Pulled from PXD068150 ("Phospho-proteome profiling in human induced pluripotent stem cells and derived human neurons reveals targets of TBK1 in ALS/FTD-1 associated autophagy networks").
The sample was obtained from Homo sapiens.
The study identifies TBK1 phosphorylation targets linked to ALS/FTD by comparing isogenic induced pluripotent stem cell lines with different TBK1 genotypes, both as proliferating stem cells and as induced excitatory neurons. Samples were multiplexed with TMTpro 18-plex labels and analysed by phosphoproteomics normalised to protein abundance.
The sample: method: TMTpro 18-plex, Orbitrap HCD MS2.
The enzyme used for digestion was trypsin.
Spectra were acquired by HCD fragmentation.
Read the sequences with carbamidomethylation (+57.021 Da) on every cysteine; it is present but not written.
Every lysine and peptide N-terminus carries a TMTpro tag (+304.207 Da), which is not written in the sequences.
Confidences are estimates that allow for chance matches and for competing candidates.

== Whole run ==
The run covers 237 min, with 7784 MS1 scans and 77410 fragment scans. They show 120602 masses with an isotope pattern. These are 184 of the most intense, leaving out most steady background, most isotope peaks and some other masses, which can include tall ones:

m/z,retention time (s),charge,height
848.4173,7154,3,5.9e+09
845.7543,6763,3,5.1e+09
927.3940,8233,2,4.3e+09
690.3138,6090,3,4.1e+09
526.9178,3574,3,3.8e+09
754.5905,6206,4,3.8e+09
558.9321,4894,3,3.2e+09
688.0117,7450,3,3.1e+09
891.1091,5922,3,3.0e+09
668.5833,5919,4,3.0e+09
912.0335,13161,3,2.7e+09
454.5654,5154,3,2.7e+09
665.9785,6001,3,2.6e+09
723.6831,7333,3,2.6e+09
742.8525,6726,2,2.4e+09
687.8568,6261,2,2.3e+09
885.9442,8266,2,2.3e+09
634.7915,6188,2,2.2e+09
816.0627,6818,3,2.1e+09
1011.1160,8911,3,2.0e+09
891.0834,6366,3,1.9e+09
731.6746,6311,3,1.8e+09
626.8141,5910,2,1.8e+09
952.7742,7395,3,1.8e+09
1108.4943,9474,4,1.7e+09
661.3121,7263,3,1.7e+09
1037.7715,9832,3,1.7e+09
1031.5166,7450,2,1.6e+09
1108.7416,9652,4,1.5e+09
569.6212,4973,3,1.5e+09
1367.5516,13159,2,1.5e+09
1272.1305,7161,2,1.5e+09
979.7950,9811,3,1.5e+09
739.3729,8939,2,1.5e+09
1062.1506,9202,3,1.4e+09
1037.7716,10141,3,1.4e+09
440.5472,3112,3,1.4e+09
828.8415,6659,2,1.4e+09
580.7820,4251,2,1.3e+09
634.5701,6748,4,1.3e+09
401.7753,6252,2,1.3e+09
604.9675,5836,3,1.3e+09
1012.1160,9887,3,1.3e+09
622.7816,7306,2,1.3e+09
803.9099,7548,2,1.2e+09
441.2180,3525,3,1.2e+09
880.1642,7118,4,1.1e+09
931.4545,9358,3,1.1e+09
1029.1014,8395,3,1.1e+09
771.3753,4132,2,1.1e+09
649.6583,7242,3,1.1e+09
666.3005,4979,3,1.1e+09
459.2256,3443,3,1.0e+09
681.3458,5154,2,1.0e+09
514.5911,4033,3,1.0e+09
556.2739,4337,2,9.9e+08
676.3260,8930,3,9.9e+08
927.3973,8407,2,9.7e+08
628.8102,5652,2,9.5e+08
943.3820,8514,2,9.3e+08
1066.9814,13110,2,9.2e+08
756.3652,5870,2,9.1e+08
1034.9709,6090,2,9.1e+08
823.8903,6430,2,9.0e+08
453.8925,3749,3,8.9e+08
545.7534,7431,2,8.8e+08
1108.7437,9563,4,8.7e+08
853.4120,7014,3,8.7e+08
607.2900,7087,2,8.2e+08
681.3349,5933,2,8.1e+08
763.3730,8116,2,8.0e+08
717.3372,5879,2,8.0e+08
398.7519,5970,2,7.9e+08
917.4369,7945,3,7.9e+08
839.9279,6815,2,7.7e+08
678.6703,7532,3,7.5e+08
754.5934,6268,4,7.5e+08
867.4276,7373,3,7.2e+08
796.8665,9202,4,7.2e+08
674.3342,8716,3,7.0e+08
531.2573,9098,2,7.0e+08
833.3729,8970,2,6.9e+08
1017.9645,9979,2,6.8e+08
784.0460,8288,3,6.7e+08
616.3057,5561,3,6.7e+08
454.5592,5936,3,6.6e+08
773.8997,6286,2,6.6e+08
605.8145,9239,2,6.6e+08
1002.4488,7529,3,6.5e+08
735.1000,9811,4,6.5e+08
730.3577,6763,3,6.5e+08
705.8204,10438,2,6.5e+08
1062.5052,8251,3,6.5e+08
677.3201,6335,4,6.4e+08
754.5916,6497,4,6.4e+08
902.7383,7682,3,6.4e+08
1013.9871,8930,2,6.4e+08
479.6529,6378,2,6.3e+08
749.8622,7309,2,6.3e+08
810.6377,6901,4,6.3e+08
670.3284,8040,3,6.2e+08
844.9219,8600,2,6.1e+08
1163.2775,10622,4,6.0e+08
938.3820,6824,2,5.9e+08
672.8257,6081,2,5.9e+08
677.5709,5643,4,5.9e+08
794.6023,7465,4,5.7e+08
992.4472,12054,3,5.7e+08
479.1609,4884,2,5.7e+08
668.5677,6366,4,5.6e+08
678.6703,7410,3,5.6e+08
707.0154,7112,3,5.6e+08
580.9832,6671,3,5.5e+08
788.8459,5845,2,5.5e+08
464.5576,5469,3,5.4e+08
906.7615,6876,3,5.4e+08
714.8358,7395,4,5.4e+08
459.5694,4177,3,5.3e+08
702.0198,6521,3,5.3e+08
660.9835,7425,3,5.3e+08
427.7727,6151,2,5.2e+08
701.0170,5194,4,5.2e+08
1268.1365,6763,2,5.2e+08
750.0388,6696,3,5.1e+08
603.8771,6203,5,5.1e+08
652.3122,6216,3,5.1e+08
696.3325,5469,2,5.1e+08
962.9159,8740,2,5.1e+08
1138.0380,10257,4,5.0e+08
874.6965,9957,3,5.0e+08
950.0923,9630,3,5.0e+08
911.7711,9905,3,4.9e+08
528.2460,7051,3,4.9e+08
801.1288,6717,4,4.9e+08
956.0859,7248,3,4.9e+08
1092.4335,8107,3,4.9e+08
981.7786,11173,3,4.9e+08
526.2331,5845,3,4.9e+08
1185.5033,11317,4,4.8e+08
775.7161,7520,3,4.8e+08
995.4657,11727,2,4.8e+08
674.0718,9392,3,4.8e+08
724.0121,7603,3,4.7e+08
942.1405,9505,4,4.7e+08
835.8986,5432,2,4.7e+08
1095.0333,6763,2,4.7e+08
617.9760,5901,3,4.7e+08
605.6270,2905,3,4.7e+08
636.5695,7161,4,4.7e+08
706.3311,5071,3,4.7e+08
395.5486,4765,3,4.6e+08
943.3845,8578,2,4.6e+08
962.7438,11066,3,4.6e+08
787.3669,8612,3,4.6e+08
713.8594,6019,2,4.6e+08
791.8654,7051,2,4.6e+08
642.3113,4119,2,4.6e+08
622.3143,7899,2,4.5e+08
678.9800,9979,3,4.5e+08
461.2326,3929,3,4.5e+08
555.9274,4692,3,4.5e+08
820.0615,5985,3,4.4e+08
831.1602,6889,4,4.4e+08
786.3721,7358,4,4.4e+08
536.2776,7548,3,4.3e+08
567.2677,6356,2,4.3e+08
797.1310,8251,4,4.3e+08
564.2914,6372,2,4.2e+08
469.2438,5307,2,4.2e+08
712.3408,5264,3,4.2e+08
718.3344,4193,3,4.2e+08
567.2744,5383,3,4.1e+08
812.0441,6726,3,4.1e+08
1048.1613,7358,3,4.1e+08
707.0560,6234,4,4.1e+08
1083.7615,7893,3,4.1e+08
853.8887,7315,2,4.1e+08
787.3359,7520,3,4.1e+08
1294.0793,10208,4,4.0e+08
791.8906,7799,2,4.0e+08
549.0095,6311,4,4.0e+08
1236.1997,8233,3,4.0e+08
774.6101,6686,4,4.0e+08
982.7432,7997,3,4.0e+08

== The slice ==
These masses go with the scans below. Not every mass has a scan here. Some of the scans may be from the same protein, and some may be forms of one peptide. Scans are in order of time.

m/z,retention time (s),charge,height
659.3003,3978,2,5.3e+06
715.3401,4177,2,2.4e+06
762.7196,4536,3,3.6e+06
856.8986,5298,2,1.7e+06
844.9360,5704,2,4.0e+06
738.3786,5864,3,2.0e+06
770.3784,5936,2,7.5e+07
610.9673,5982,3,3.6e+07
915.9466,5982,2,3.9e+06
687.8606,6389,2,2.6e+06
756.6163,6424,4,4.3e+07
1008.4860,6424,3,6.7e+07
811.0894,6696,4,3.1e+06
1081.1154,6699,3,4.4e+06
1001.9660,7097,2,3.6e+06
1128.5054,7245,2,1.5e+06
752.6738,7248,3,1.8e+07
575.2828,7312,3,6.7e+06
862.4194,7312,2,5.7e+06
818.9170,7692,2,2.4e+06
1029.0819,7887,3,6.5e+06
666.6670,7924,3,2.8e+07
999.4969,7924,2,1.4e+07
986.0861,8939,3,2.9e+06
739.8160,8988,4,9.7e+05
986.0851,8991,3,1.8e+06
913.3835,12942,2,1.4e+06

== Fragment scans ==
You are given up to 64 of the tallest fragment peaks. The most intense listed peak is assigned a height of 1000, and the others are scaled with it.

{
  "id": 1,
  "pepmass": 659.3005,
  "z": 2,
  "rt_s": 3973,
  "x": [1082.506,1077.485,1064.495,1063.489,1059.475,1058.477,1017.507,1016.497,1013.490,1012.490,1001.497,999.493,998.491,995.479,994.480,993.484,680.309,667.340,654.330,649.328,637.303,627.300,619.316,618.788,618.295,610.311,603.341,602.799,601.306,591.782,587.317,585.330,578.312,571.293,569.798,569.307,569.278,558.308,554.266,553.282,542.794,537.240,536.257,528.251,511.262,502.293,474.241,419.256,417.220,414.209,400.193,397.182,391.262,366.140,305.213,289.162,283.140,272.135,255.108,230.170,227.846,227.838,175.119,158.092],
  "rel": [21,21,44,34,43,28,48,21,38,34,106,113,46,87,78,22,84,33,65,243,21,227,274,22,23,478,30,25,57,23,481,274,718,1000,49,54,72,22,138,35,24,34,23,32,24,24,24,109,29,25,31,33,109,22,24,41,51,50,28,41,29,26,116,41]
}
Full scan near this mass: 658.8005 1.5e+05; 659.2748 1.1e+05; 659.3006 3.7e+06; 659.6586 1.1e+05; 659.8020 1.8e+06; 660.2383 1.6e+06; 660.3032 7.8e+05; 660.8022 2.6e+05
Peak labels:
- y1 +R, 175.119
- y2 +N, 289.162
- y3 +Q, 417.220
- y4 +G, 474.241
- y5 +P, 571.293
- b1 +N, 419.256
- y1-NH3, 158.092
- y2-NH3, 272.135
- y3-NH3, 400.193
- y5-NH3, 554.266
- y6-H3PO4, 654.330
- b2-CH4SO, 502.293
- b3-H3PO4, 649.328
- a1, 391.262
- p-H3PO4 2+, 610.311
- p-CH4SO 2+, 627.300
- int(PGQ), 283.140
- int(PGQN), 397.182
- cleaved tag, 305.213
Candidate: NM[Oxidation]T[Phospho]PGQNR
Confidence in the match: 0.99
Lower-ranked matches: nothing close
Protein: Nuclear pore complex protein Nup153 (NUP153, P49790)

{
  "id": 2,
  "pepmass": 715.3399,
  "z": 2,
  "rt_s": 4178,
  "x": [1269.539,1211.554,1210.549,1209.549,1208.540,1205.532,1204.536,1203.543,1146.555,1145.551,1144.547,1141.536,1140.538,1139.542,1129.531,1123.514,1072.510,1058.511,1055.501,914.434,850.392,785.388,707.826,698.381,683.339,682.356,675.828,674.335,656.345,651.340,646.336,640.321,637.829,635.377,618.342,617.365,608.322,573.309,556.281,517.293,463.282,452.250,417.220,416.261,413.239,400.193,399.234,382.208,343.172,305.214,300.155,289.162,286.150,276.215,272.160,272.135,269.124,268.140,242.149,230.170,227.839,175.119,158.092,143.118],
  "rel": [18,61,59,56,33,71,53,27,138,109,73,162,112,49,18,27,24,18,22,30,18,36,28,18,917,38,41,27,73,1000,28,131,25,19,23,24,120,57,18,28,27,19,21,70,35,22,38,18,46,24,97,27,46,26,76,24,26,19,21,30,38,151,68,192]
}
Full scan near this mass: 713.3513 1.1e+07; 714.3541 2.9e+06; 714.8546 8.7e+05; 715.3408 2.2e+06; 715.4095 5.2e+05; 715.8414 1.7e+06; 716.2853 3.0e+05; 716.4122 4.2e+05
Peak labels:
- y1 +R, 175.119
- y3 +GG, 289.162
- y4 +Q, 417.220
- y6 +GV, 573.309
- b1 +M[Oxidation], 452.250
- y1-NH3, 158.092
- y3-NH3, 272.135
- y4-NH3, 400.193
- y6-NH3, 556.281
- y7-CH4SO, 656.345
- y8-CH4SO, 785.388
- y9-CH4SO, 914.434
- b2-CH4SO, 517.293
- b3-CH4SO, 646.336
- b5-CH4SO, 850.392
- b7-H2O, 1123.514
- p-CH4SO 2+, 683.339
- cleaved tag, 305.214
Candidate: M[Oxidation]EEM[Oxidation]GVQGGR
Confidence in the match: 0.90
Lower-ranked matches: nothing close
Protein: Protein CASC3 (CASC3, O15234)

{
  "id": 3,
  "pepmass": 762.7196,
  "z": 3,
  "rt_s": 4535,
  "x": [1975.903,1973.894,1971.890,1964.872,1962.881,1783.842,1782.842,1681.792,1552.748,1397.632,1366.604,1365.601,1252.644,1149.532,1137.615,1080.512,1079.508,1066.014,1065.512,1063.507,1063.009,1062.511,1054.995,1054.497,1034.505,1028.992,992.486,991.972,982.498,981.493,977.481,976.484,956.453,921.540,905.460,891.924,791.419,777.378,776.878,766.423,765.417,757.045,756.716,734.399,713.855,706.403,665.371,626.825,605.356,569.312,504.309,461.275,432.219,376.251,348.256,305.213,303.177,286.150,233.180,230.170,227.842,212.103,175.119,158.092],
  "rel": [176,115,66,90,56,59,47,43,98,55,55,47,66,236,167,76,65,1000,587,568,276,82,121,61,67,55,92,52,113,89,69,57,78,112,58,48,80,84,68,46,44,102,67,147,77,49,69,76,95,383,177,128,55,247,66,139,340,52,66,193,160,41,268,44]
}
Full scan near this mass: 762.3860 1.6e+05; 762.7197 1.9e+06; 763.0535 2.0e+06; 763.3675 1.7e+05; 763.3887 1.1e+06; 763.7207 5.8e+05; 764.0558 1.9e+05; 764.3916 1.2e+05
Peak labels:
- y1 +R, 175.119
- y2 +Q, 303.177
- y3 +E, 432.219
- y5 +GK, 921.540
- y5 2+, 461.275
- y7 +SE, 1137.615
- y7 2+, 569.312
- y8 +D, 1252.644
- y8 2+, 626.825
- y11 +GNE, 1552.748
- y11 2+, 776.878
- y12 +E, 1681.792
- y13 +T, 1782.842
- y13 2+, 891.924
- b1 +A, 376.251
- b2 +Q, 504.309
- b3 +T, 605.356
- b4 +E, 734.399
- b5 +G, 791.419
- b6 +N, 905.460
- b7 +E, 1034.505
- b8 +D, 1149.532
- b10 +SE, 1365.601
- b13 2+ +GKE, 992.486
- y1-NH3, 158.092
- y2-NH3, 286.150
- a1, 348.256
- a4, 706.403
- p-H2O 3+, 756.716
- p-NH3 3+, 757.045
- cleaved tag, 305.213
- y11 2+ 13C, 777.378
- b10 13C, 1366.604
- y13 13C, 1783.842
Candidate: AQTEGNEDSEGKEQR
Confidence in the match: 0.99
Lower-ranked matches: nothing close
Protein: StAR-related lipid transfer protein 7, mitochondrial (STARD7, Q9NQZ5)

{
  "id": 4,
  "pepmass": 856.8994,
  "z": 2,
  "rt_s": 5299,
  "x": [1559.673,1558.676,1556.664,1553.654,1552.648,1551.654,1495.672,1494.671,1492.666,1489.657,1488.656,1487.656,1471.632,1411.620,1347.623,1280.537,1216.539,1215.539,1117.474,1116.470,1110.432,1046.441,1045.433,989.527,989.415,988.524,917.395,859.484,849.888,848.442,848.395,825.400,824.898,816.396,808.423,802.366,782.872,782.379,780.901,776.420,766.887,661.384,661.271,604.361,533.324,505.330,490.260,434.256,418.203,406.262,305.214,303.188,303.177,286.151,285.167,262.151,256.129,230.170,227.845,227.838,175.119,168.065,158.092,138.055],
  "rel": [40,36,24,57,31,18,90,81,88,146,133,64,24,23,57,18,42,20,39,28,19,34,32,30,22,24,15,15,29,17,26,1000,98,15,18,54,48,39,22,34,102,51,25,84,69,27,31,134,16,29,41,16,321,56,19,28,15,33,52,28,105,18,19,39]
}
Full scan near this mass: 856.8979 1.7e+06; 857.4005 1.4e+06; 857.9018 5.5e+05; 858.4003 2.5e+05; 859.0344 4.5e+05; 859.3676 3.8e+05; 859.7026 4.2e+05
Peak labels:
- y1 +R, 175.119
- y2 +Q, 303.177
- y3 +D, 418.203
- b1 +E, 434.256
- b2 +V, 533.324
- b3 +A, 604.361
- b4 +G, 661.384
- b6 +PT, 859.484
- b7 +E, 988.524
- y1-NH3, 158.092
- y2-H2O, 285.167
- y2-NH3, 286.151
- y5-CH4SO, 661.271
- y9-CH4SO, 1045.433
- y10-CH4SO, 1116.470
- y11-CH4SO, 1215.539
- a1, 406.262
- a2, 505.330
- p-CH4SO 2+, 824.898
- int(GPT), 256.129
- cleaved tag, 305.214
- y9-CH4SO 13C, 1046.441
Candidate: EVAGPTEM[Oxidation]CDQR
Confidence in the match: 0.99
Lower-ranked matches: nothing close
Protein: Utrophin (UTRN, P46939)

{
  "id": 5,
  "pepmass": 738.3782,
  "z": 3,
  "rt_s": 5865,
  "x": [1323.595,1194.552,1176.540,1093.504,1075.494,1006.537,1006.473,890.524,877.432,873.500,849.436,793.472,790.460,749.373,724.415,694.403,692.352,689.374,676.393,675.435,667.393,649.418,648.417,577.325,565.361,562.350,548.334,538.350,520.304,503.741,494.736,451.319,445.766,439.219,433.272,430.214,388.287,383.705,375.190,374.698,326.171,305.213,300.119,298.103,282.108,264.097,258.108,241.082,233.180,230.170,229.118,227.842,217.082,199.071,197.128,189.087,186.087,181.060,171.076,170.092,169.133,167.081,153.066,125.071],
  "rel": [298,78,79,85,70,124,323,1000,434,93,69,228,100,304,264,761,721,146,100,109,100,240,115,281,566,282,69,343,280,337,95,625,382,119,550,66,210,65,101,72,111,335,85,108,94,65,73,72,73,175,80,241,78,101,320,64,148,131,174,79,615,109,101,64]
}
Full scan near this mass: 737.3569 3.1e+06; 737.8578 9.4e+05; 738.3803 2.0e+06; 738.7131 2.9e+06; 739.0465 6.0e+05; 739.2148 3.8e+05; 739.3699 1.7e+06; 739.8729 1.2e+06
Peak labels:
- y1 +K, 451.319
- y2 +N, 565.361
- y3 +E, 694.403
- y4 +V, 793.472
- y5 +P, 890.524
- y5 2+, 445.766
- b1 +Q, 433.272
- b2 +S, 520.304
- b3 +G, 577.325
- b4 +D, 692.352
- b5 +G, 749.373
- b6 +Q, 877.432
- b7 +E, 1006.473
- b8 +S, 1093.504
- b9 +T, 1194.552
- b10 +E, 1323.595
- y2-NH3, 548.334
- y3-H2O, 676.393
- y5-NH3, 873.500
- b8-H2O, 1075.494
- b9-H2O, 1176.540
- a6, 849.436
- int(PV-CO), 169.133
- int(ST-H2O), 171.076
- int(GQ), 186.087
- int(ST), 189.087
- int(PV), 197.128
- int(ES-H2O), 199.071
- int(ES), 217.082
- int(VE), 229.118
- int(QE), 258.108
- int(EPV), 326.171
- cleaved tag, 305.213
Candidate: QSGDGQESTEPVENK
Confidence in the match: 0.99
Lower-ranked matches: nothing close
Protein: Protein CASC3 (CASC3, O15234)

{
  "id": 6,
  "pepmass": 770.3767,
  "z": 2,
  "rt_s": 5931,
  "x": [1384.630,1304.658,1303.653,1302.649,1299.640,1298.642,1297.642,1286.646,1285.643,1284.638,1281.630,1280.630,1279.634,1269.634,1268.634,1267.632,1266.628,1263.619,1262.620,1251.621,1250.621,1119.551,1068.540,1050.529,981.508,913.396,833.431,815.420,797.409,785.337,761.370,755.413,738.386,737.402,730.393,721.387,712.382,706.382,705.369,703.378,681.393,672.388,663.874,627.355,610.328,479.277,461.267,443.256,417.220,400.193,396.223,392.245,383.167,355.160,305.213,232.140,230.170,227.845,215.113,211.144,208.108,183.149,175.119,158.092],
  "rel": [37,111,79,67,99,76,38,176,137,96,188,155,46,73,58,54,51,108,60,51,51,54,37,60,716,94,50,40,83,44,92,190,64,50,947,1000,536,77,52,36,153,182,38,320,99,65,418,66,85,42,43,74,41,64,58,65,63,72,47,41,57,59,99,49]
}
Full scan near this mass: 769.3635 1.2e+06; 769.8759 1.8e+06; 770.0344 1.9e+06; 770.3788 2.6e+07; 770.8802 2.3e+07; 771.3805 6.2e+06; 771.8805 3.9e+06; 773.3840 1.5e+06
Peak labels:
- y1 +R, 175.119
- y2 +G, 232.140
- y4 +GQ, 417.220
- y6 +PI, 627.355
- y7 +Q, 755.413
- y9 +PE, 981.508
- b1 +S, 392.245
- b4 +S[Phospho]PE, 785.337
- b5 +Q, 913.396
- y1-NH3, 158.092
- y2-NH3, 215.113
- y4-NH3, 400.193
- y6-NH3, 610.328
- y7-NH3, 738.386
- y10-H3PO4, 1050.529
- b2-H3PO4, 461.267
- b5-H3PO4, 815.420
- p-H3PO4 2+, 721.387
- p-H2O 2+, 761.370
- int(PI-CO), 183.149
- int(PI), 211.144
- int(PEQ), 355.160
- int(QPIG), 396.223
- cleaved tag, 305.213
Candidate: SS[Phospho]PEQPIGQGR
Confidence in the match: 0.98
Lower-ranked matches: nothing close
Protein: Integrator complex subunit 1 (INTS1, Q8N201)

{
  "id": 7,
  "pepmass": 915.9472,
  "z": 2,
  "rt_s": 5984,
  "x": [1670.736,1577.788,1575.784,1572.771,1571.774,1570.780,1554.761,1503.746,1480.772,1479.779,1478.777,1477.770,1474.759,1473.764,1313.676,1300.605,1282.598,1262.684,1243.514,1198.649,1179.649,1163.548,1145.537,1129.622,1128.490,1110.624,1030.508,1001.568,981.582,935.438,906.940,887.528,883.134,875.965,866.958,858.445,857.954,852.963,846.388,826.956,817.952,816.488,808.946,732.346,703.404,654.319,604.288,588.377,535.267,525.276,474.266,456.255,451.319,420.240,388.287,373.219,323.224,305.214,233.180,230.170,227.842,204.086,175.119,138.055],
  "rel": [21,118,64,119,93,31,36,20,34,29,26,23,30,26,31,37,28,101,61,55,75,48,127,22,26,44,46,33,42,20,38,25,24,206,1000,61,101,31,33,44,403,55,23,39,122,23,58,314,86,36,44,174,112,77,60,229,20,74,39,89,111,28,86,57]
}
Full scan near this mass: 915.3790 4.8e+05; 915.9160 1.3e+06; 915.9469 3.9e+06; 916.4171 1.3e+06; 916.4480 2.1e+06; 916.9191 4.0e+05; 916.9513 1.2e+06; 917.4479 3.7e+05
Peak labels:
- y1 +K, 451.319
- y2 +H, 588.377
- y3 +D, 703.404
- y4 +I, 816.488
- y5 +A, 887.528
- y6 +N, 1001.568
- y7 +Q, 1129.622
- b1 +D, 420.240
- b2 +D, 535.267
- b7, 1128.490
- b8 +D, 1243.514
- y8-H3PO4, 1198.649
- y9-H3PO4, 1313.676
- b3-H3PO4, 604.288
- b4-H3PO4, 732.346
- b5-H3PO4, 846.388
- b7-H3PO4, 1030.508
- b8-H3PO4, 1145.537
- b9-H3PO4, 1282.598
- p-H3PO4 2+, 866.958
- p-H2O 2+, 906.940
- cleaved tag, 305.214
Candidate: DDS[Phospho]QNAIDHK
Confidence in the match: 0.99
Lower-ranked matches: nothing close
Protein: ATPase family AAA domain-containing protein 2 (ATAD2, Q6PL18)

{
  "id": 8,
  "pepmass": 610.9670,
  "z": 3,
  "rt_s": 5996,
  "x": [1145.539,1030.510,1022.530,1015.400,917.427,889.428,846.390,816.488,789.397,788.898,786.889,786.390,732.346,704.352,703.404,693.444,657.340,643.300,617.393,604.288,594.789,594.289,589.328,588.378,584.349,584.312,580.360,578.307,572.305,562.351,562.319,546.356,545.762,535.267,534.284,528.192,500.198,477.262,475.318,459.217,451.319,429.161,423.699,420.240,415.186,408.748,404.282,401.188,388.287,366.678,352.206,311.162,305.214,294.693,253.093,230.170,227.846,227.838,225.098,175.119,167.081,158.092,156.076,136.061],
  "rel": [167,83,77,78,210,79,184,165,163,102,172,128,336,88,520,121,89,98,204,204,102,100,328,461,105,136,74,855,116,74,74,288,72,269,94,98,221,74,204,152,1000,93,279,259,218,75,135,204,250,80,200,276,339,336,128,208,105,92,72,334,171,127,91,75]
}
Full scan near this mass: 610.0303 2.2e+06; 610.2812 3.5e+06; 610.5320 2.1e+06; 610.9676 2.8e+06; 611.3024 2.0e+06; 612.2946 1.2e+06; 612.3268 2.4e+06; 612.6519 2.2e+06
Same neutral mass as scan 7, in a different charge state and at about the same time. The peaks in common include that scan's b1, b2, y1, y2, y3 and y4.
Peak labels:
- y1 +K, 451.319
- y2 +H, 588.378
- y2 2+, 294.693
- y3 +D, 703.404
- y3 2+, 352.206
- y4 +I, 816.488
- y4 2+, 408.748
- b1 +D, 420.240
- b2 +D, 535.267
- b6, 1015.400
- y9-H3PO4 2+, 657.340
- b3-H3PO4, 604.288
- b4-H3PO4, 732.346
- b5-H3PO4, 846.390
- b6-H3PO4, 917.427
- b7-H3PO4, 1030.510
- b8-H3PO4, 1145.539
- p-H3PO4 3+, 578.307
- int(DH-CO), 225.098
- int(DH), 253.093
- cleaved tag, 305.214
Candidate: DDS[Phospho]QNAIDHK
Confidence in the match: 0.99
Lower-ranked matches: nothing close
Protein: ATPase family AAA domain-containing protein 2 (ATAD2, Q6PL18)

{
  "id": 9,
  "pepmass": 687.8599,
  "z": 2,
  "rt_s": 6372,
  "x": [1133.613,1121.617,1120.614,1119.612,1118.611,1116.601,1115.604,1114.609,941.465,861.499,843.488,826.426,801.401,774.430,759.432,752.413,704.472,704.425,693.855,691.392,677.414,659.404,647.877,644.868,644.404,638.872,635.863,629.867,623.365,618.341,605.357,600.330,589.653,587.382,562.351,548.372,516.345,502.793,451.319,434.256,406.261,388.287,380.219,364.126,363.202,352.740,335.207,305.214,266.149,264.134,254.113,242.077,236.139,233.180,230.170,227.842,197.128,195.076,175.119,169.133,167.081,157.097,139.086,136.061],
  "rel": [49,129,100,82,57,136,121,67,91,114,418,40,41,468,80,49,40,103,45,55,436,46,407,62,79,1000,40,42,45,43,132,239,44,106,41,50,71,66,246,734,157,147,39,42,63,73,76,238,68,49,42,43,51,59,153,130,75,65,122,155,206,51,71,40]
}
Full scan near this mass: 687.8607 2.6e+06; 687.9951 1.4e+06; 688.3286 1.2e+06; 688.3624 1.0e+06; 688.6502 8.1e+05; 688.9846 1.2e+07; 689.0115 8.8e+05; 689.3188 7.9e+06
Peak labels: no assignments
Candidate: unidentified

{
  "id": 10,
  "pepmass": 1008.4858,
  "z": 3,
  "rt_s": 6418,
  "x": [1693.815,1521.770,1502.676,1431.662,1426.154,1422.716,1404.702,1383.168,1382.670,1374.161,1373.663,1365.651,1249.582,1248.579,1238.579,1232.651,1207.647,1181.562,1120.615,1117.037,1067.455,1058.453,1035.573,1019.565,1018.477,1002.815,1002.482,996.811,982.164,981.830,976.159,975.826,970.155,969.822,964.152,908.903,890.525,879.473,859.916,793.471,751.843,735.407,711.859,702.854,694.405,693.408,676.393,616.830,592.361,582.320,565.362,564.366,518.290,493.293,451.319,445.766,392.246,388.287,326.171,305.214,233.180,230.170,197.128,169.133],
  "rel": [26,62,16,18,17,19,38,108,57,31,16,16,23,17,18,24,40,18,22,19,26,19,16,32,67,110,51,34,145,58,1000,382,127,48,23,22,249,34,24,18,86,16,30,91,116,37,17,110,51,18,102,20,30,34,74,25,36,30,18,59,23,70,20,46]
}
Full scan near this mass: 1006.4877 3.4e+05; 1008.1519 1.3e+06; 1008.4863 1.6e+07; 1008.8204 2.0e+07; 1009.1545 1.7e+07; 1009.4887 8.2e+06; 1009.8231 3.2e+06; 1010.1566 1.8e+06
Compared with scan 5, the neutral mass is about 810.32 Da heavier. Shared peaks include scan 5's y1, y2, y3, y4, y5 and y5 2+. Moved by the same mass: that scan's b4 to 1502.676 (b11 here).
Peak labels:
- y1 +K, 451.319
- y2 +N, 565.362
- y3 +E, 694.405
- y4 +V, 793.471
- y5 +P, 890.525
- y5 2+, 445.766
- y6 +E, 1019.565
- y7 +T, 1120.615
- y8 +S, 1207.647
- y11 +GQE, 1521.770
- y13 +GD, 1693.815
- b1 +S, 392.246
- b2 +T, 493.293
- b3 +V, 592.361
- b4 +T, 693.408
- b6 +GE, 879.473
- b7 +R, 1035.573
- b7 2+, 518.290
- b8 2+ +Q, 582.320
- b11 +S[Phospho]GD, 1502.676
- b11 2+, 751.843
- b14 2+ +GQE, 908.903
- b17 2+ +STE, 1067.455
- y3-H2O, 676.393
- y18-H3PO4 2+, 1117.037
- b9-H3PO4, 1232.651
- b9-H3PO4 2+, 616.830
- b11-H3PO4, 1404.702
- b11-H3PO4 2+, 702.854
- b14-H3PO4 2+, 859.916
- b17-H3PO4 2+, 1018.477
- b17-H2O 2+, 1058.453
- a3, 564.366
- p-H3PO4 3+, 975.826
- p-H2O 3+, 1002.482
- p-NH3 3+, 1002.815
- int(PV-CO), 169.133
- int(PV), 197.128
- int(EPV), 326.171
- cleaved tag, 305.214
- p-H3PO4 3+ 13C, 976.159
Candidate: STVTGERQS[Phospho]GDGQESTEPVENK
Confidence in the match: 0.99
Lower-ranked matches: nothing close
Protein: Protein CASC3 (CASC3, O15234)

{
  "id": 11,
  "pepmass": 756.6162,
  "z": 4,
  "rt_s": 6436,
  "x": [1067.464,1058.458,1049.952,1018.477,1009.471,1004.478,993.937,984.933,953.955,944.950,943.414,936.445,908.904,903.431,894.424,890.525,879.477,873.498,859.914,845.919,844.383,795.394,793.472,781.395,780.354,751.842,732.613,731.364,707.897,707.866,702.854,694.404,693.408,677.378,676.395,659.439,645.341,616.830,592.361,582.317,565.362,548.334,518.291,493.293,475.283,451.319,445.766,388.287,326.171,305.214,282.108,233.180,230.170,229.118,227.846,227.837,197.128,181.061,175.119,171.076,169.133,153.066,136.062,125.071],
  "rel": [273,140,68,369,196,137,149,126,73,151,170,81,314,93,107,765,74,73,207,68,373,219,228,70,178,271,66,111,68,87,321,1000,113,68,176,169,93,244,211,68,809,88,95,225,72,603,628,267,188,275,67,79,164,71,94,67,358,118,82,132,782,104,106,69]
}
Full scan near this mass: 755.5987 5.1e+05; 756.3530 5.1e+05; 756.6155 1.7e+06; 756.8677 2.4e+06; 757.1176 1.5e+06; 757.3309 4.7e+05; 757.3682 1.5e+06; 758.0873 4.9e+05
The same neutral mass as scan 10, at another charge and at about the same time. The peaks in common include scan 10's b14 2+, b17 2+, y1, y2, y3, y4, y5 and y5 2+.
Peak labels:
- y1 +K, 451.319
- y2 +N, 565.362
- y3 +E, 694.404
- y4 +V, 793.472
- y5 +P, 890.525
- y5 2+, 445.766
- b2 +ST, 493.293
- b3 +V, 592.361
- b4 +T, 693.408
- b6 +GE, 879.477
- b7 2+ +R, 518.291
- b8 2+ +Q, 582.317
- b11 2+ +S[Phospho]GD, 751.842
- b12 2+ +G, 780.354
- b13 2+ +Q, 844.383
- b14 2+ +E, 908.904
- b17 2+ +STE, 1067.464
- y2-NH3, 548.334
- y3-H2O, 676.395
- y3-NH3, 677.378
- y5-NH3, 873.498
- b2-H2O, 475.283
- b9-H3PO4 2+, 616.830
- b10-H3PO4 2+, 645.341
- b11-H3PO4 2+, 702.854
- b12-H3PO4 2+, 731.364
- b13-H3PO4 2+, 795.394
- b14-H3PO4 2+, 859.914
- b15-H3PO4 2+, 903.431
- b15-H2O 2+, 943.414
- b16-H3PO4 2+, 953.955
- b16-H2O 2+, 993.937
- b17-H3PO4 2+, 1018.477
- b17-H2O 2+, 1058.458
- int(PV-CO), 169.133
- int(PV), 197.128
- int(VE), 229.118
- int(EPV), 326.171
- cleaved tag, 305.214
Candidate: STVTGERQS[Phospho]GDGQESTEPVENK
Confidence in the match: 0.99
Lower-ranked matches: nothing close
Protein: Protein CASC3 (CASC3, O15234)

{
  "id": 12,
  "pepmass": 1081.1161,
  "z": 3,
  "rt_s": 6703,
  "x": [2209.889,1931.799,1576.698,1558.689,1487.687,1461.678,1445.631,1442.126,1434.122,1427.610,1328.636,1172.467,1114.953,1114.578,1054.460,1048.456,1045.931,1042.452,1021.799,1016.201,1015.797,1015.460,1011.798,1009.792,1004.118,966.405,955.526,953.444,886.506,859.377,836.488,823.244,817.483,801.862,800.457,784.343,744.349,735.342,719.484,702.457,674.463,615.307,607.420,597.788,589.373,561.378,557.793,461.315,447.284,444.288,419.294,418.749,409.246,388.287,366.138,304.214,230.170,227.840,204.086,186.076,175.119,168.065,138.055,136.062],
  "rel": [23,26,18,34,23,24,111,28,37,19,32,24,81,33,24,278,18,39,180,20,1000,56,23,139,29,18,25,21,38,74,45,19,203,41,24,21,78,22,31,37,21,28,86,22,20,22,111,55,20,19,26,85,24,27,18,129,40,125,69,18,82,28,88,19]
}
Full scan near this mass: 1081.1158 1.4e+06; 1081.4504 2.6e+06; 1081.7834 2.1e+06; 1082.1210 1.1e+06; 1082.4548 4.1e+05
Peak labels:
- y1 +R, 175.119
- y2 +K, 607.420
- y2 2+, 304.214
- y4 +ND, 836.488
- y4 2+, 418.749
- y6 +YD, 1114.578
- y6 2+, 557.793
- y7 2+ +D, 615.307
- y9 +EE, 1487.687
- y9 2+, 744.349
- y10 2+ +D, 801.862
- y11 2+ +D, 859.377
- y14 2+ +EED, 1045.931
- b1 +R, 461.315
- b2 +Q, 589.373
- b3 +I, 702.457
- b4 +D, 817.483
- b4 2+, 409.246
- y9-H2O 2+, 735.342
- b4-NH3, 800.457
- b5-H3PO4, 886.506
- a2, 561.378
- a3, 674.463
- p-H3PO4 3+, 1048.456
Candidate: RQIDS[Phospho]S[Phospho]EEDDDEEDYDNDKR
Confidence in the match: 0.99
Lower-ranked matches: nothing close
Protein: Chromodomain-helicase-DNA-binding protein 1 (CHD1, O14646)

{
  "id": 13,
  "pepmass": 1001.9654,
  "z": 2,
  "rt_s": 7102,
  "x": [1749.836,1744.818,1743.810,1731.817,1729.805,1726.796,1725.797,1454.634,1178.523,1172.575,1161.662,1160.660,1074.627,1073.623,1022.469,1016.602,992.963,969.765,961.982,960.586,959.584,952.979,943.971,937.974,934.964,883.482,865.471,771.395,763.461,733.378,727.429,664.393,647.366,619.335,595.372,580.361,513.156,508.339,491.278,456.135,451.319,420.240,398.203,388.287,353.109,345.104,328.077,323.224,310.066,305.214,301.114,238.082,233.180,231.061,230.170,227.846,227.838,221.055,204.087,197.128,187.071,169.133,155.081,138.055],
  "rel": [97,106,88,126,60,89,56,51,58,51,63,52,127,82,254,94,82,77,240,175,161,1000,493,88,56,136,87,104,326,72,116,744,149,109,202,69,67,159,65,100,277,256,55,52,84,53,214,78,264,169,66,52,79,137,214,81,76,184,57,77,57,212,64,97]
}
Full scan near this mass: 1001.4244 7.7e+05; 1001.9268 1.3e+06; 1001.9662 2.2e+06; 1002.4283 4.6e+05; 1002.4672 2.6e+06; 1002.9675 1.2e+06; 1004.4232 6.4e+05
Peak labels:
- y1 +K, 451.319
- y2 +E, 580.361
- y3 +F, 727.429
- b1 +D, 420.240
- b2 +A, 491.278
- b3 +Q, 619.335
- b4 +N, 733.378
- b7 +SSD, 1022.469
- y5-H3PO4, 883.482
- y8-H3PO4, 1172.575
- b9-H3PO4, 1178.523
- b11-H3PO4, 1454.634
- p-H3PO4 2+, 952.979
- p-H2O 2+, 992.963
- cleaved tag, 305.214
Candidate: DAQNSSDSS[Phospho]FEK
Confidence in the match: 0.60
Lower-ranked matches: DAQNSSDS[Phospho]SFEK - 0.40
Positional isomers that this scan does not fully resolve.
Protein: ATPase family AAA domain-containing protein 2 (ATAD2, Q6PL18)

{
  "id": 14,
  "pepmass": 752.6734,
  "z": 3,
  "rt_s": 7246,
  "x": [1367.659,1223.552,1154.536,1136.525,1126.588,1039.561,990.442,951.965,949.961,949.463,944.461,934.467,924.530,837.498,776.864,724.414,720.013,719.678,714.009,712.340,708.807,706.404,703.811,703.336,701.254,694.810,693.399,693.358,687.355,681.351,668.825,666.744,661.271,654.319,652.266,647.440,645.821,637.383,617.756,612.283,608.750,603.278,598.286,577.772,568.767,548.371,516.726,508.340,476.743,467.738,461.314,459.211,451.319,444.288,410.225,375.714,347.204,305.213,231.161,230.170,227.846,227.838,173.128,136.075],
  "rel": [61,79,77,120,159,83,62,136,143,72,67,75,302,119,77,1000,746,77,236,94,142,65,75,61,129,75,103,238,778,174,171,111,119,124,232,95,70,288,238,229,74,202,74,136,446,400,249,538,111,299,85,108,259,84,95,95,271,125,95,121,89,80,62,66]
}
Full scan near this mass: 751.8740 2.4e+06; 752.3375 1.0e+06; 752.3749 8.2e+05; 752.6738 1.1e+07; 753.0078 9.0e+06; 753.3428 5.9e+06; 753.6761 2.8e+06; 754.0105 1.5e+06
Peak labels:
- y1 +K, 451.319
- y2 +G, 508.340
- y3 +E, 637.383
- y4 +S, 724.414
- y5 +I, 837.498
- y6 +S, 924.530
- y7 +D, 1039.561
- y8 +S, 1126.588
- b1 +R, 461.314
- b1 2+, 231.161
- b8 2+, 666.744
- y4-H2O, 706.404
- y11-H3PO4, 1367.659
- b3-H3PO4, 693.399
- b3-H3PO4 2+, 347.204
- b4-H3PO4 2+, 375.714
- b5-H3PO4 2+, 459.211
- b6-H3PO4 2+, 516.726
- b8-H3PO4 2+, 617.756
- b9-H3PO4 2+, 661.271
- b9-H2O 2+, 701.254
- p-H3PO4 3+, 720.013
- imm(Y), 136.075
- cleaved tag, 305.213
Candidate: RYS[Phospho]GS[Phospho]DSDSISEGK
Confidence in the match: 0.98
Lower-ranked matches: nothing close
Protein: Chromodomain-helicase-DNA-binding protein 1 (CHD1, O14646)

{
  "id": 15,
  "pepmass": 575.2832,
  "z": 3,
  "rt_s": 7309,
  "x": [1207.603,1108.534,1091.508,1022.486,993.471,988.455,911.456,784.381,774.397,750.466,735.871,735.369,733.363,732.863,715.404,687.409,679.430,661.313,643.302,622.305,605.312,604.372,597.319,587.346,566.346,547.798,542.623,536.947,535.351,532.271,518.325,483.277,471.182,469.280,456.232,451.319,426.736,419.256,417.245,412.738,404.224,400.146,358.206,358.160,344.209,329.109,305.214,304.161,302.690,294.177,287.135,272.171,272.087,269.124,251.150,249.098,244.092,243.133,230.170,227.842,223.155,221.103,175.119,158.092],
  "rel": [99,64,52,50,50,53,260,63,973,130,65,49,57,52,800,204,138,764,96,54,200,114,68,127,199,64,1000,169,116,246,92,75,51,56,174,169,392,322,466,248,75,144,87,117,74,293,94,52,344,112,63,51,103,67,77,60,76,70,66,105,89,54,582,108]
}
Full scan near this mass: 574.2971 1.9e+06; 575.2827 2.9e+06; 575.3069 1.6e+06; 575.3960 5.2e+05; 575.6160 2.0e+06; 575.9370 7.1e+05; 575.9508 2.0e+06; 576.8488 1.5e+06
Peak labels:
- y1 +R, 175.119
- y2 +E, 304.161
- y3 +L, 417.245
- y4 +D, 532.271
- y5 +E, 661.313
- y6 +L, 774.397
- y7 +H, 911.456
- y7 2+, 456.232
- b1 +N, 419.256
- b2 +V, 518.325
- y1-NH3, 158.092
- y2-NH3, 287.135
- y5-H2O, 643.302
- y8-NH3, 1022.486
- y9-H3PO4, 1108.534
- y10-H3PO4, 1207.603
- b3-H3PO4, 587.346
- b4-H3PO4, 715.404
- b5-H3PO4 2+, 426.736
- b6-H3PO4 2+, 483.277
- b7-H3PO4 2+, 547.798
- b8-H3PO4 2+, 605.312
- p-H3PO4 3+, 542.623
- int(HL-CO), 223.155
- int(LE), 243.133
- int(HL), 251.150
- int(LED), 358.160
- cleaved tag, 305.214
Candidate: NVS[Phospho]QHLEDLER
Confidence in the match: 0.99
Lower-ranked matches: nothing close
Protein: Utrophin (UTRN, P46939)

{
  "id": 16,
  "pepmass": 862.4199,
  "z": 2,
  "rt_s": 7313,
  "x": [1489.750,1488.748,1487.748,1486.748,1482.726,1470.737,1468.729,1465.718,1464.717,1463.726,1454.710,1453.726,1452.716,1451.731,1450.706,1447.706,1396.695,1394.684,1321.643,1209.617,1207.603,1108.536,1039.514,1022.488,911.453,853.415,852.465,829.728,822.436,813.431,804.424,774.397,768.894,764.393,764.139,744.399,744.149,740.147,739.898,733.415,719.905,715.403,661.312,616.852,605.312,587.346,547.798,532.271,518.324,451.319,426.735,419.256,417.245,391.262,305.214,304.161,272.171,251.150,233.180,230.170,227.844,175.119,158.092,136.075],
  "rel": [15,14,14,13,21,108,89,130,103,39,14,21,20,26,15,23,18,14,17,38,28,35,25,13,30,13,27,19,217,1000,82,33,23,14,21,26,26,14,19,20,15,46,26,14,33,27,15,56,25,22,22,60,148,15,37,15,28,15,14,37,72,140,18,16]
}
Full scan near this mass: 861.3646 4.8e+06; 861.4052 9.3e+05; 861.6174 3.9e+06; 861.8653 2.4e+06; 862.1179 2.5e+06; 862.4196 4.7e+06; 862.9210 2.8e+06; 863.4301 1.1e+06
The same neutral mass as scan 15, at another charge and at about the same time. Recurring here: that scan's b2, y1, y2, y3, y4, y5, y6 and y7.
Peak labels:
- y1 +R, 175.119
- y2 +E, 304.161
- y3 +L, 417.245
- y4 +D, 532.271
- y5 +E, 661.312
- y6 +L, 774.397
- y7 +H, 911.453
- y8 +Q, 1039.514
- b1 +N, 419.256
- b2 +V, 518.324
- y1-NH3, 158.092
- y8-NH3, 1022.488
- y9-H3PO4, 1108.536
- y10-H3PO4, 1207.603
- b3-H3PO4, 587.346
- b4-H3PO4, 715.403
- b5-H3PO4, 852.465
- b5-H3PO4 2+, 426.735
- b7-H3PO4 2+, 547.798
- b8-H3PO4, 1209.617
- b8-H3PO4 2+, 605.312
- b10-H3PO4, 1451.731
- a1, 391.262
- p-H3PO4 2+, 813.431
- p-H2O 2+, 853.415
- int(HL), 251.150
- cleaved tag, 305.214
Candidate: NVS[Phospho]QHLEDLER
Confidence in the match: 0.99
Lower-ranked matches: nothing close
Protein: Utrophin (UTRN, P46939)

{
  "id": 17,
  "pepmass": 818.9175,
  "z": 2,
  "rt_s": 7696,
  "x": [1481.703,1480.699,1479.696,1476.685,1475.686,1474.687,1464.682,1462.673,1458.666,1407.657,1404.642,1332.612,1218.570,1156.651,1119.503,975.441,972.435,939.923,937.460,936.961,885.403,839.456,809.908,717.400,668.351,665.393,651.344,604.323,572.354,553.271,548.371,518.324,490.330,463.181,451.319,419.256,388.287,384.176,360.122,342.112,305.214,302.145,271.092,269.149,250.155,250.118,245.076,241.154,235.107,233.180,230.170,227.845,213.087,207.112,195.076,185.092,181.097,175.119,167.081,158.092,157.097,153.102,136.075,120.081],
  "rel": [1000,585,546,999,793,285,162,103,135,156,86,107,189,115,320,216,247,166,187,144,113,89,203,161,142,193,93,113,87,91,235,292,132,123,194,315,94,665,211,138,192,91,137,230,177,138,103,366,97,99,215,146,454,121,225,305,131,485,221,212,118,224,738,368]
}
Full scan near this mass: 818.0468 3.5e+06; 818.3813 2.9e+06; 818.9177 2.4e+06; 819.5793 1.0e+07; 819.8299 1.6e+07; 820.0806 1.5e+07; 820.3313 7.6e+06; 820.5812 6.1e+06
Peak labels:
- y1 +R, 175.119
- y5, 553.271
- y9, 885.403
- y10 +S, 972.435
- y11 +F, 1119.503
- y12 +V, 1218.570
- b1 +N, 419.256
- b2 +V, 518.324
- b3 +F, 665.393
- b5 +SS, 839.456
- y1-NH3, 158.092
- y3-NH3, 302.145
- a2, 490.330
- p-H2O 2+, 809.908
- imm(F), 120.081
- cleaved tag, 305.214
Candidate: NVFSSSGTSFSGR
Confidence in the match: 0.99
Lower-ranked matches: nothing close
Protein: Nuclear pore complex protein Nup153 (NUP153, P49790)

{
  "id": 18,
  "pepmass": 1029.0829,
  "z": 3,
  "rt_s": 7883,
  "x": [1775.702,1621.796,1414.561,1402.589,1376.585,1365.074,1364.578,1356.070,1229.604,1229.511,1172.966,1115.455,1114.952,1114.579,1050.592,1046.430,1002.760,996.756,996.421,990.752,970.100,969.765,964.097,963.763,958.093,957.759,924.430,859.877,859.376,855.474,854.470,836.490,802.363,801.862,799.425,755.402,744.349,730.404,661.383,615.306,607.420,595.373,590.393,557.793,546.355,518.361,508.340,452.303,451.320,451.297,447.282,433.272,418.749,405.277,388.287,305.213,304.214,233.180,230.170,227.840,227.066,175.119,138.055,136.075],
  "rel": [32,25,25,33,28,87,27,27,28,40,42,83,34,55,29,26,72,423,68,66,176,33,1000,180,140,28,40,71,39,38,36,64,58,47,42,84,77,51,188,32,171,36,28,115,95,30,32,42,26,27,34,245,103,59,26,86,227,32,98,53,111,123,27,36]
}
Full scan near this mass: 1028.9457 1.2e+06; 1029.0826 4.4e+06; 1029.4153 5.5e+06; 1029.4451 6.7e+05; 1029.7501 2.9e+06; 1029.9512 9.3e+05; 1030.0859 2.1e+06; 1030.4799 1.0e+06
Against scan 12, the neutral mass is about 156.10 Da lighter. Recurring here: that scan's y4, y4 2+, y6, y6 2+, y7 2+, y9 2+, y10 2+ and y11 2+. Moved by the same mass: that scan's b2 to 433.272 (b1 here), b3 to 546.355 (b2 here), b4 to 661.383 (b3 here).
Peak labels:
- y1 +R, 175.119
- y2 +K, 607.420
- y2 2+, 304.214
- y4 +ND, 836.490
- y4 2+, 418.749
- y6 +YD, 1114.579
- y6 2+, 557.793
- y7 +D, 1229.604
- y7 2+, 615.306
- y9 2+ +EE, 744.349
- y10 2+ +D, 801.862
- y11 2+ +D, 859.376
- b1 +Q, 433.272
- b2 +I, 546.355
- b3 +D, 661.383
- y2-NH3, 590.393
- b4-H3PO4, 730.404
- a1, 405.277
- a2, 518.361
- p-H3PO4 3+, 996.421
- imm(Y), 136.075
- cleaved tag, 305.213
- y10 2+ 13C, 802.363
- y11 2+ 13C, 859.877
Candidate: QIDS[Phospho]S[Phospho]EEDDDEEDYDNDKR
Confidence in the match: 0.99
Lower-ranked matches: nothing close
Protein: Chromodomain-helicase-DNA-binding protein 1 (CHD1, O14646)

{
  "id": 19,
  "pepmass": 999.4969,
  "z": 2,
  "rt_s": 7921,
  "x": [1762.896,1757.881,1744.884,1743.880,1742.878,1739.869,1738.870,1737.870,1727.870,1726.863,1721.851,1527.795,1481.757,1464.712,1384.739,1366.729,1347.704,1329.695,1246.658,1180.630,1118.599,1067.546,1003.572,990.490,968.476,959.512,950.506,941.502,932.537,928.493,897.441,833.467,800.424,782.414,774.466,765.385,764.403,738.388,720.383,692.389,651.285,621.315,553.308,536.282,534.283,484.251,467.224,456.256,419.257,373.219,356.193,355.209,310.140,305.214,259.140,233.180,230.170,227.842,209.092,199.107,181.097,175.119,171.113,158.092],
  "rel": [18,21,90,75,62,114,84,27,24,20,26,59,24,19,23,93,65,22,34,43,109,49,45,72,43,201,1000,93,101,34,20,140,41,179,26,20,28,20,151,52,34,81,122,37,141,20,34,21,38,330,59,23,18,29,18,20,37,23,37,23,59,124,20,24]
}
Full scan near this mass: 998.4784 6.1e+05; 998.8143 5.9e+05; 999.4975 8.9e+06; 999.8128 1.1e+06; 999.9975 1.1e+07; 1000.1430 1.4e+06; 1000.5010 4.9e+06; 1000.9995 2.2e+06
Peak labels:
- y1 +R, 175.119
- y3 +PT, 373.219
- y5 +PT[Phospho], 651.285
- y13, 1464.712
- b1 +N, 419.257
- b2 +D, 534.283
- b3 +S, 621.315
- b4 +V, 720.383
- b5 +I, 833.467
- b6 +V, 932.537
- b7 +A, 1003.572
- b8 +D, 1118.599
- b9 +Q, 1246.658
- b10 +T, 1347.704
- y1-NH3, 158.092
- y2-NH3, 259.140
- y3-H2O, 355.209
- y3-NH3, 356.193
- y4-H3PO4, 456.256
- y5-H3PO4, 553.308
- y7-H3PO4, 782.414
- y8-H3PO4, 897.441
- y9-H3PO4, 968.476
- y10-H3PO4, 1067.546
- y11-H3PO4, 1180.630
- y13-H3PO4, 1366.729
- y14-H3PO4, 1481.757
- b10-H2O, 1329.695
- b12-H3PO4, 1527.795
- a4, 692.389
- p-H3PO4 2+, 950.506
- p-H2O 2+, 990.490
- int(VA), 171.113
- int(TP-H2O), 181.097
- int(TP), 199.107
- cleaved tag, 305.214
Candidate: NDSVIVADQTPT[Phospho]PTR
Confidence in the match: 0.99
Lower-ranked matches: nothing close
Protein: Cyclic AMP-dependent transcription factor ATF-2 (ATF2, P15336)

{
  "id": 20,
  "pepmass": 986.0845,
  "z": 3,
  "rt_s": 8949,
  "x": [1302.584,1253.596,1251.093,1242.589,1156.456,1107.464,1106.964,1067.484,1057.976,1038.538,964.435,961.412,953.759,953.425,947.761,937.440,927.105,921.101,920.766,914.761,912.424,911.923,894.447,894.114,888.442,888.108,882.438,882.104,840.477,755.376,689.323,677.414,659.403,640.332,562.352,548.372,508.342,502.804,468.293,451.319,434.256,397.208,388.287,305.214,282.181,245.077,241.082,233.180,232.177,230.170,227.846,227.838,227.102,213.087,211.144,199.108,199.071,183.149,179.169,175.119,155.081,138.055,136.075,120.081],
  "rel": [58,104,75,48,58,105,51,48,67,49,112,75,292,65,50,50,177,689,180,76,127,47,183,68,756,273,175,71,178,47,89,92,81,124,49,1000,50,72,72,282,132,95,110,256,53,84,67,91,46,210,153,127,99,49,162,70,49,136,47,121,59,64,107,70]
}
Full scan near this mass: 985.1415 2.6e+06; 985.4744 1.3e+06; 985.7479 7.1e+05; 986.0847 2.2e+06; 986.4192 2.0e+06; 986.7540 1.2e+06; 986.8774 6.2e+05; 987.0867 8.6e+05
Peak labels:
- y1 +K, 451.319
- y2 +P, 548.372
- y3 +E, 677.414
- y4 +Y, 840.477
- b1 +E, 434.256
- y3-H2O, 659.403
- b3-H3PO4 2+, 468.293
- b6-H3PO4 2+, 689.323
- p-H3PO4 3+, 953.425
- imm(Y), 136.075
- cleaved tag, 305.214
Candidate: EKS[Phospho]S[Phospho]CDETES[Phospho]DYEPK
Confidence in the match: 0.55
Lower-ranked matches: EKS[Phospho]S[Phospho]CDET[Phospho]ESDYEPK - 0.35
Positional isomers that this scan does not fully resolve.
Protein: Chromodomain-helicase-DNA-binding protein 1 (CHD1, O14646)

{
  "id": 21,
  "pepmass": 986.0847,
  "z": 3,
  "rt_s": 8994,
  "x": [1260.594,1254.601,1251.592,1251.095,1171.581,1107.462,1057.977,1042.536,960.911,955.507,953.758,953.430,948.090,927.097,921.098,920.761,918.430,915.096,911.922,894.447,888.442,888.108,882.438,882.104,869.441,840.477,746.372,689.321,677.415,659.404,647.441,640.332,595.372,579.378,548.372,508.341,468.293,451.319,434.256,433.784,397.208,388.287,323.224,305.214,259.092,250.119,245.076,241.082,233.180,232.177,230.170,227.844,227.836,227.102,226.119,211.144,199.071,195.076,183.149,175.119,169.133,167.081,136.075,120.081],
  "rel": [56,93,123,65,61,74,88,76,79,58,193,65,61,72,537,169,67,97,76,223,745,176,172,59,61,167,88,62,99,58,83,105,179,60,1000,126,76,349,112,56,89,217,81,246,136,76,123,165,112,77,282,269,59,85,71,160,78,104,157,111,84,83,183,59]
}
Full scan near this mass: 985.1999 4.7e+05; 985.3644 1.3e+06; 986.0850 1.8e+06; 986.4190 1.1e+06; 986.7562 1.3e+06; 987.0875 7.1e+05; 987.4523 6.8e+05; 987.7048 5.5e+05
Peak labels:
- y1 +K, 451.319
- y2 +P, 548.372
- y3 +E, 677.415
- y4 +Y, 840.477
- y5 +D, 955.507
- y6 +S, 1042.536
- y7 +E, 1171.581
- b1 +E, 434.256
- b2 2+ +K, 433.784
- y3-H2O, 659.404
- b3-H3PO4 2+, 468.293
- b6-H3PO4 2+, 689.321
- p-H3PO4 3+, 953.430
- imm(Y), 136.075
- cleaved tag, 305.214
- p-H3PO4 3+ 13C, 953.758
Candidate: EKS[Phospho]S[Phospho]CDET[Phospho]ESDYEPK
Confidence in the match: 0.95
Lower-ranked matches: nothing close
Protein: Chromodomain-helicase-DNA-binding protein 1 (CHD1, O14646)

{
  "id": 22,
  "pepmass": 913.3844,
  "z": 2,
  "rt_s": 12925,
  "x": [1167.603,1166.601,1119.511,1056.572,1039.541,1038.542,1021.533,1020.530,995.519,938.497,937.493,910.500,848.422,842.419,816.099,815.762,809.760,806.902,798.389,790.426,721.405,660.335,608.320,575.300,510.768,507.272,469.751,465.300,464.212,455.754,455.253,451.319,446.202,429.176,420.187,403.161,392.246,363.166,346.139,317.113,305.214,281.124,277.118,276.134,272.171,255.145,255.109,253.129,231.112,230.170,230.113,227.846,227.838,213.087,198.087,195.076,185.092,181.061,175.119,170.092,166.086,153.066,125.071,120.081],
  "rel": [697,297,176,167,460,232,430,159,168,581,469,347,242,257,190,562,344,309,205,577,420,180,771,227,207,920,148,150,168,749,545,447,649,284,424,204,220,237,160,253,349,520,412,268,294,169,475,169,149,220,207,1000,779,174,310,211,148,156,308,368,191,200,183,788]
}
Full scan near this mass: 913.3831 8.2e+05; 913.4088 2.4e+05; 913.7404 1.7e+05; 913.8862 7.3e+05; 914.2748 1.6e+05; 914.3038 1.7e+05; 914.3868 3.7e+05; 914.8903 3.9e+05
Peak labels:
- y1 +F, 166.086
- b1 +S, 392.246
- b2 +D, 507.272
- b3 +T, 608.320
- b4 +I, 721.405
- y2-H2O, 276.134
- y2-NH3, 277.118
- y3-H3PO4, 363.166
- y4-H3PO4, 464.212
- b5-H3PO4, 790.426
- b6-H3PO4, 937.493
- b7-H3PO4, 1038.542
- b8-H3PO4, 1166.601
- imm(F), 120.081
- cleaved tag, 305.214
Candidate: SDTIS[Phospho]FTQTS[Phospho]QF
Confidence in the match: 0.80
Lower-ranked matches: SDTIS[Phospho]FTQT[Phospho]SQF - 0.10; SDTISFT[Phospho]QTS[Phospho]QF - 0.05
Positional isomers that this scan does not fully resolve.
Protein: Excitatory amino acid transporter 3 (SLC1A1, P43005)

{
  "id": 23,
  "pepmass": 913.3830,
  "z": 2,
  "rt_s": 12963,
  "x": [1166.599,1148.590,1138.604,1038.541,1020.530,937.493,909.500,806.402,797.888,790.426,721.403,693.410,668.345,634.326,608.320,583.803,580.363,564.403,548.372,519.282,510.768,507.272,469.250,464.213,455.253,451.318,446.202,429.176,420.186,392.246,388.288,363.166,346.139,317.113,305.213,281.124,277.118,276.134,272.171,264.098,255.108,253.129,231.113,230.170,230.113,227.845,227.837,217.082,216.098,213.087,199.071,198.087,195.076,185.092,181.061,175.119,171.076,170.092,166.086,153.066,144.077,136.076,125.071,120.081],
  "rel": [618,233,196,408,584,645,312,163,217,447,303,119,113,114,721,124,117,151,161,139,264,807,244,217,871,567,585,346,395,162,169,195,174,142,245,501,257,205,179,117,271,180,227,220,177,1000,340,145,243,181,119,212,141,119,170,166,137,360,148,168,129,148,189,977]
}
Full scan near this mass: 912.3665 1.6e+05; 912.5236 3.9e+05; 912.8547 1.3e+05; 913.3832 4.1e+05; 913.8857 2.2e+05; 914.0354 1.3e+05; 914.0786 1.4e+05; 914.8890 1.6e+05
Peak labels:
- y1 +F, 166.086
- b1 +S, 392.246
- b2 +D, 507.272
- b3 +T, 608.320
- b4 +I, 721.403
- y2-H2O, 276.134
- y2-NH3, 277.118
- y3-H3PO4, 363.166
- y4-H3PO4, 464.213
- b5-H3PO4, 790.426
- b6-H3PO4, 937.493
- b7-H3PO4, 1038.541
- b8-H3PO4, 1166.599
- a4, 693.410
- imm(F), 120.081
- cleaved tag, 305.213
Candidate: SDTIS[Phospho]FTQTS[Phospho]QF
Confidence in the match: 0.95
Lower-ranked matches: nothing close
Protein: Excitatory amino acid transporter 3 (SLC1A1, P43005)

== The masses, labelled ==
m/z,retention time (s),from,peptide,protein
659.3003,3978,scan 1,NM[Oxidation]T[Phospho]PGQNR,NUP153
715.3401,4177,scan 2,M[Oxidation]EEM[Oxidation]GVQGGR,CASC3
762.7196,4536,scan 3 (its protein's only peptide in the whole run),AQTEGNEDSEGKEQR,STARD7 (rests on one peptide)
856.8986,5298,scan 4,EVAGPTEM[Oxidation]CDQR,UTRN
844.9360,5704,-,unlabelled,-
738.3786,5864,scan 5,QSGDGQESTEPVENK,CASC3
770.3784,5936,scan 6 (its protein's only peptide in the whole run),SS[Phospho]PEQPIGQGR,INTS1 (rests on one peptide)
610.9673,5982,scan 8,DDS[Phospho]QNAIDHK,ATAD2
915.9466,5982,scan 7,DDS[Phospho]QNAIDHK,ATAD2
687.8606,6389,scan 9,unlabelled,-
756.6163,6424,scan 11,STVTGERQS[Phospho]GDGQESTEPVENK,CASC3
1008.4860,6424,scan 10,STVTGERQS[Phospho]GDGQESTEPVENK,CASC3
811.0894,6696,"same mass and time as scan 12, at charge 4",RQIDS[Phospho]S[Phospho]EEDDDEEDYDNDKR,CHD1
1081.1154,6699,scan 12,RQIDS[Phospho]S[Phospho]EEDDDEEDYDNDKR,CHD1
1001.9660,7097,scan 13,DAQNSSDSS[Phospho]FEK (site uncertain),ATAD2
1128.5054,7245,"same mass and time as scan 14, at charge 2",RYS[Phospho]GS[Phospho]DSDSISEGK,CHD1
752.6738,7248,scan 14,RYS[Phospho]GS[Phospho]DSDSISEGK,CHD1
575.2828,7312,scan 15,NVS[Phospho]QHLEDLER,UTRN
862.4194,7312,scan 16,NVS[Phospho]QHLEDLER,UTRN
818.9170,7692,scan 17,NVFSSSGTSFSGR,NUP153
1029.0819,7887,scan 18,QIDS[Phospho]S[Phospho]EEDDDEEDYDNDKR,CHD1
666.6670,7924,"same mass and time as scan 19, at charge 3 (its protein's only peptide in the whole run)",NDSVIVADQTPT[Phospho]PTR,ATF2 (rests on one peptide)
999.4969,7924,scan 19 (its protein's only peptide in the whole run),NDSVIVADQTPT[Phospho]PTR,ATF2 (rests on one peptide)
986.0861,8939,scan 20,EKS[Phospho]S[Phospho]CDETES[Phospho]DYEPK (site uncertain),CHD1
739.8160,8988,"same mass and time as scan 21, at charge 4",EKS[Phospho]S[Phospho]CDET[Phospho]ESDYEPK,CHD1
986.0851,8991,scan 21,EKS[Phospho]S[Phospho]CDET[Phospho]ESDYEPK,CHD1
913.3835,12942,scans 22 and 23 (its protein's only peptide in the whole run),SDTIS[Phospho]FTQTS[Phospho]QF,SLC1A1 (rests on one peptide)

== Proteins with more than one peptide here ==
- Scans 1 and 17: 2 peptides of Nuclear pore complex protein Nup153 (NUP153, P49790). These scans cover residues 411-418 and 1453-1465 of its 1475 residues.
- Scans 2, 5, 10 and 11: 3 peptides of Protein CASC3 (CASC3, O15234). These scans cover residues 140-161 and 509-518 of its 703 residues.
- Scans 4, 15 and 16: 2 peptides of Utrophin (UTRN, P46939). These scans cover residues 782-792 and 2978-2989 of its 3433 residues.
- Scans 7, 8 and 13: 2 peptides of ATPase family AAA domain-containing protein 2 (ATAD2, Q6PL18). These scans cover residues 80-91 and 1188-1197 of its 1390 residues.
- Scans 12, 14, 18, 20 and 21: 4 peptides of Chromodomain-helicase-DNA-binding protein 1 (CHD1, O14646). These scans cover residues 171-185, 211-230 and 1094-1107 of its 1710 residues.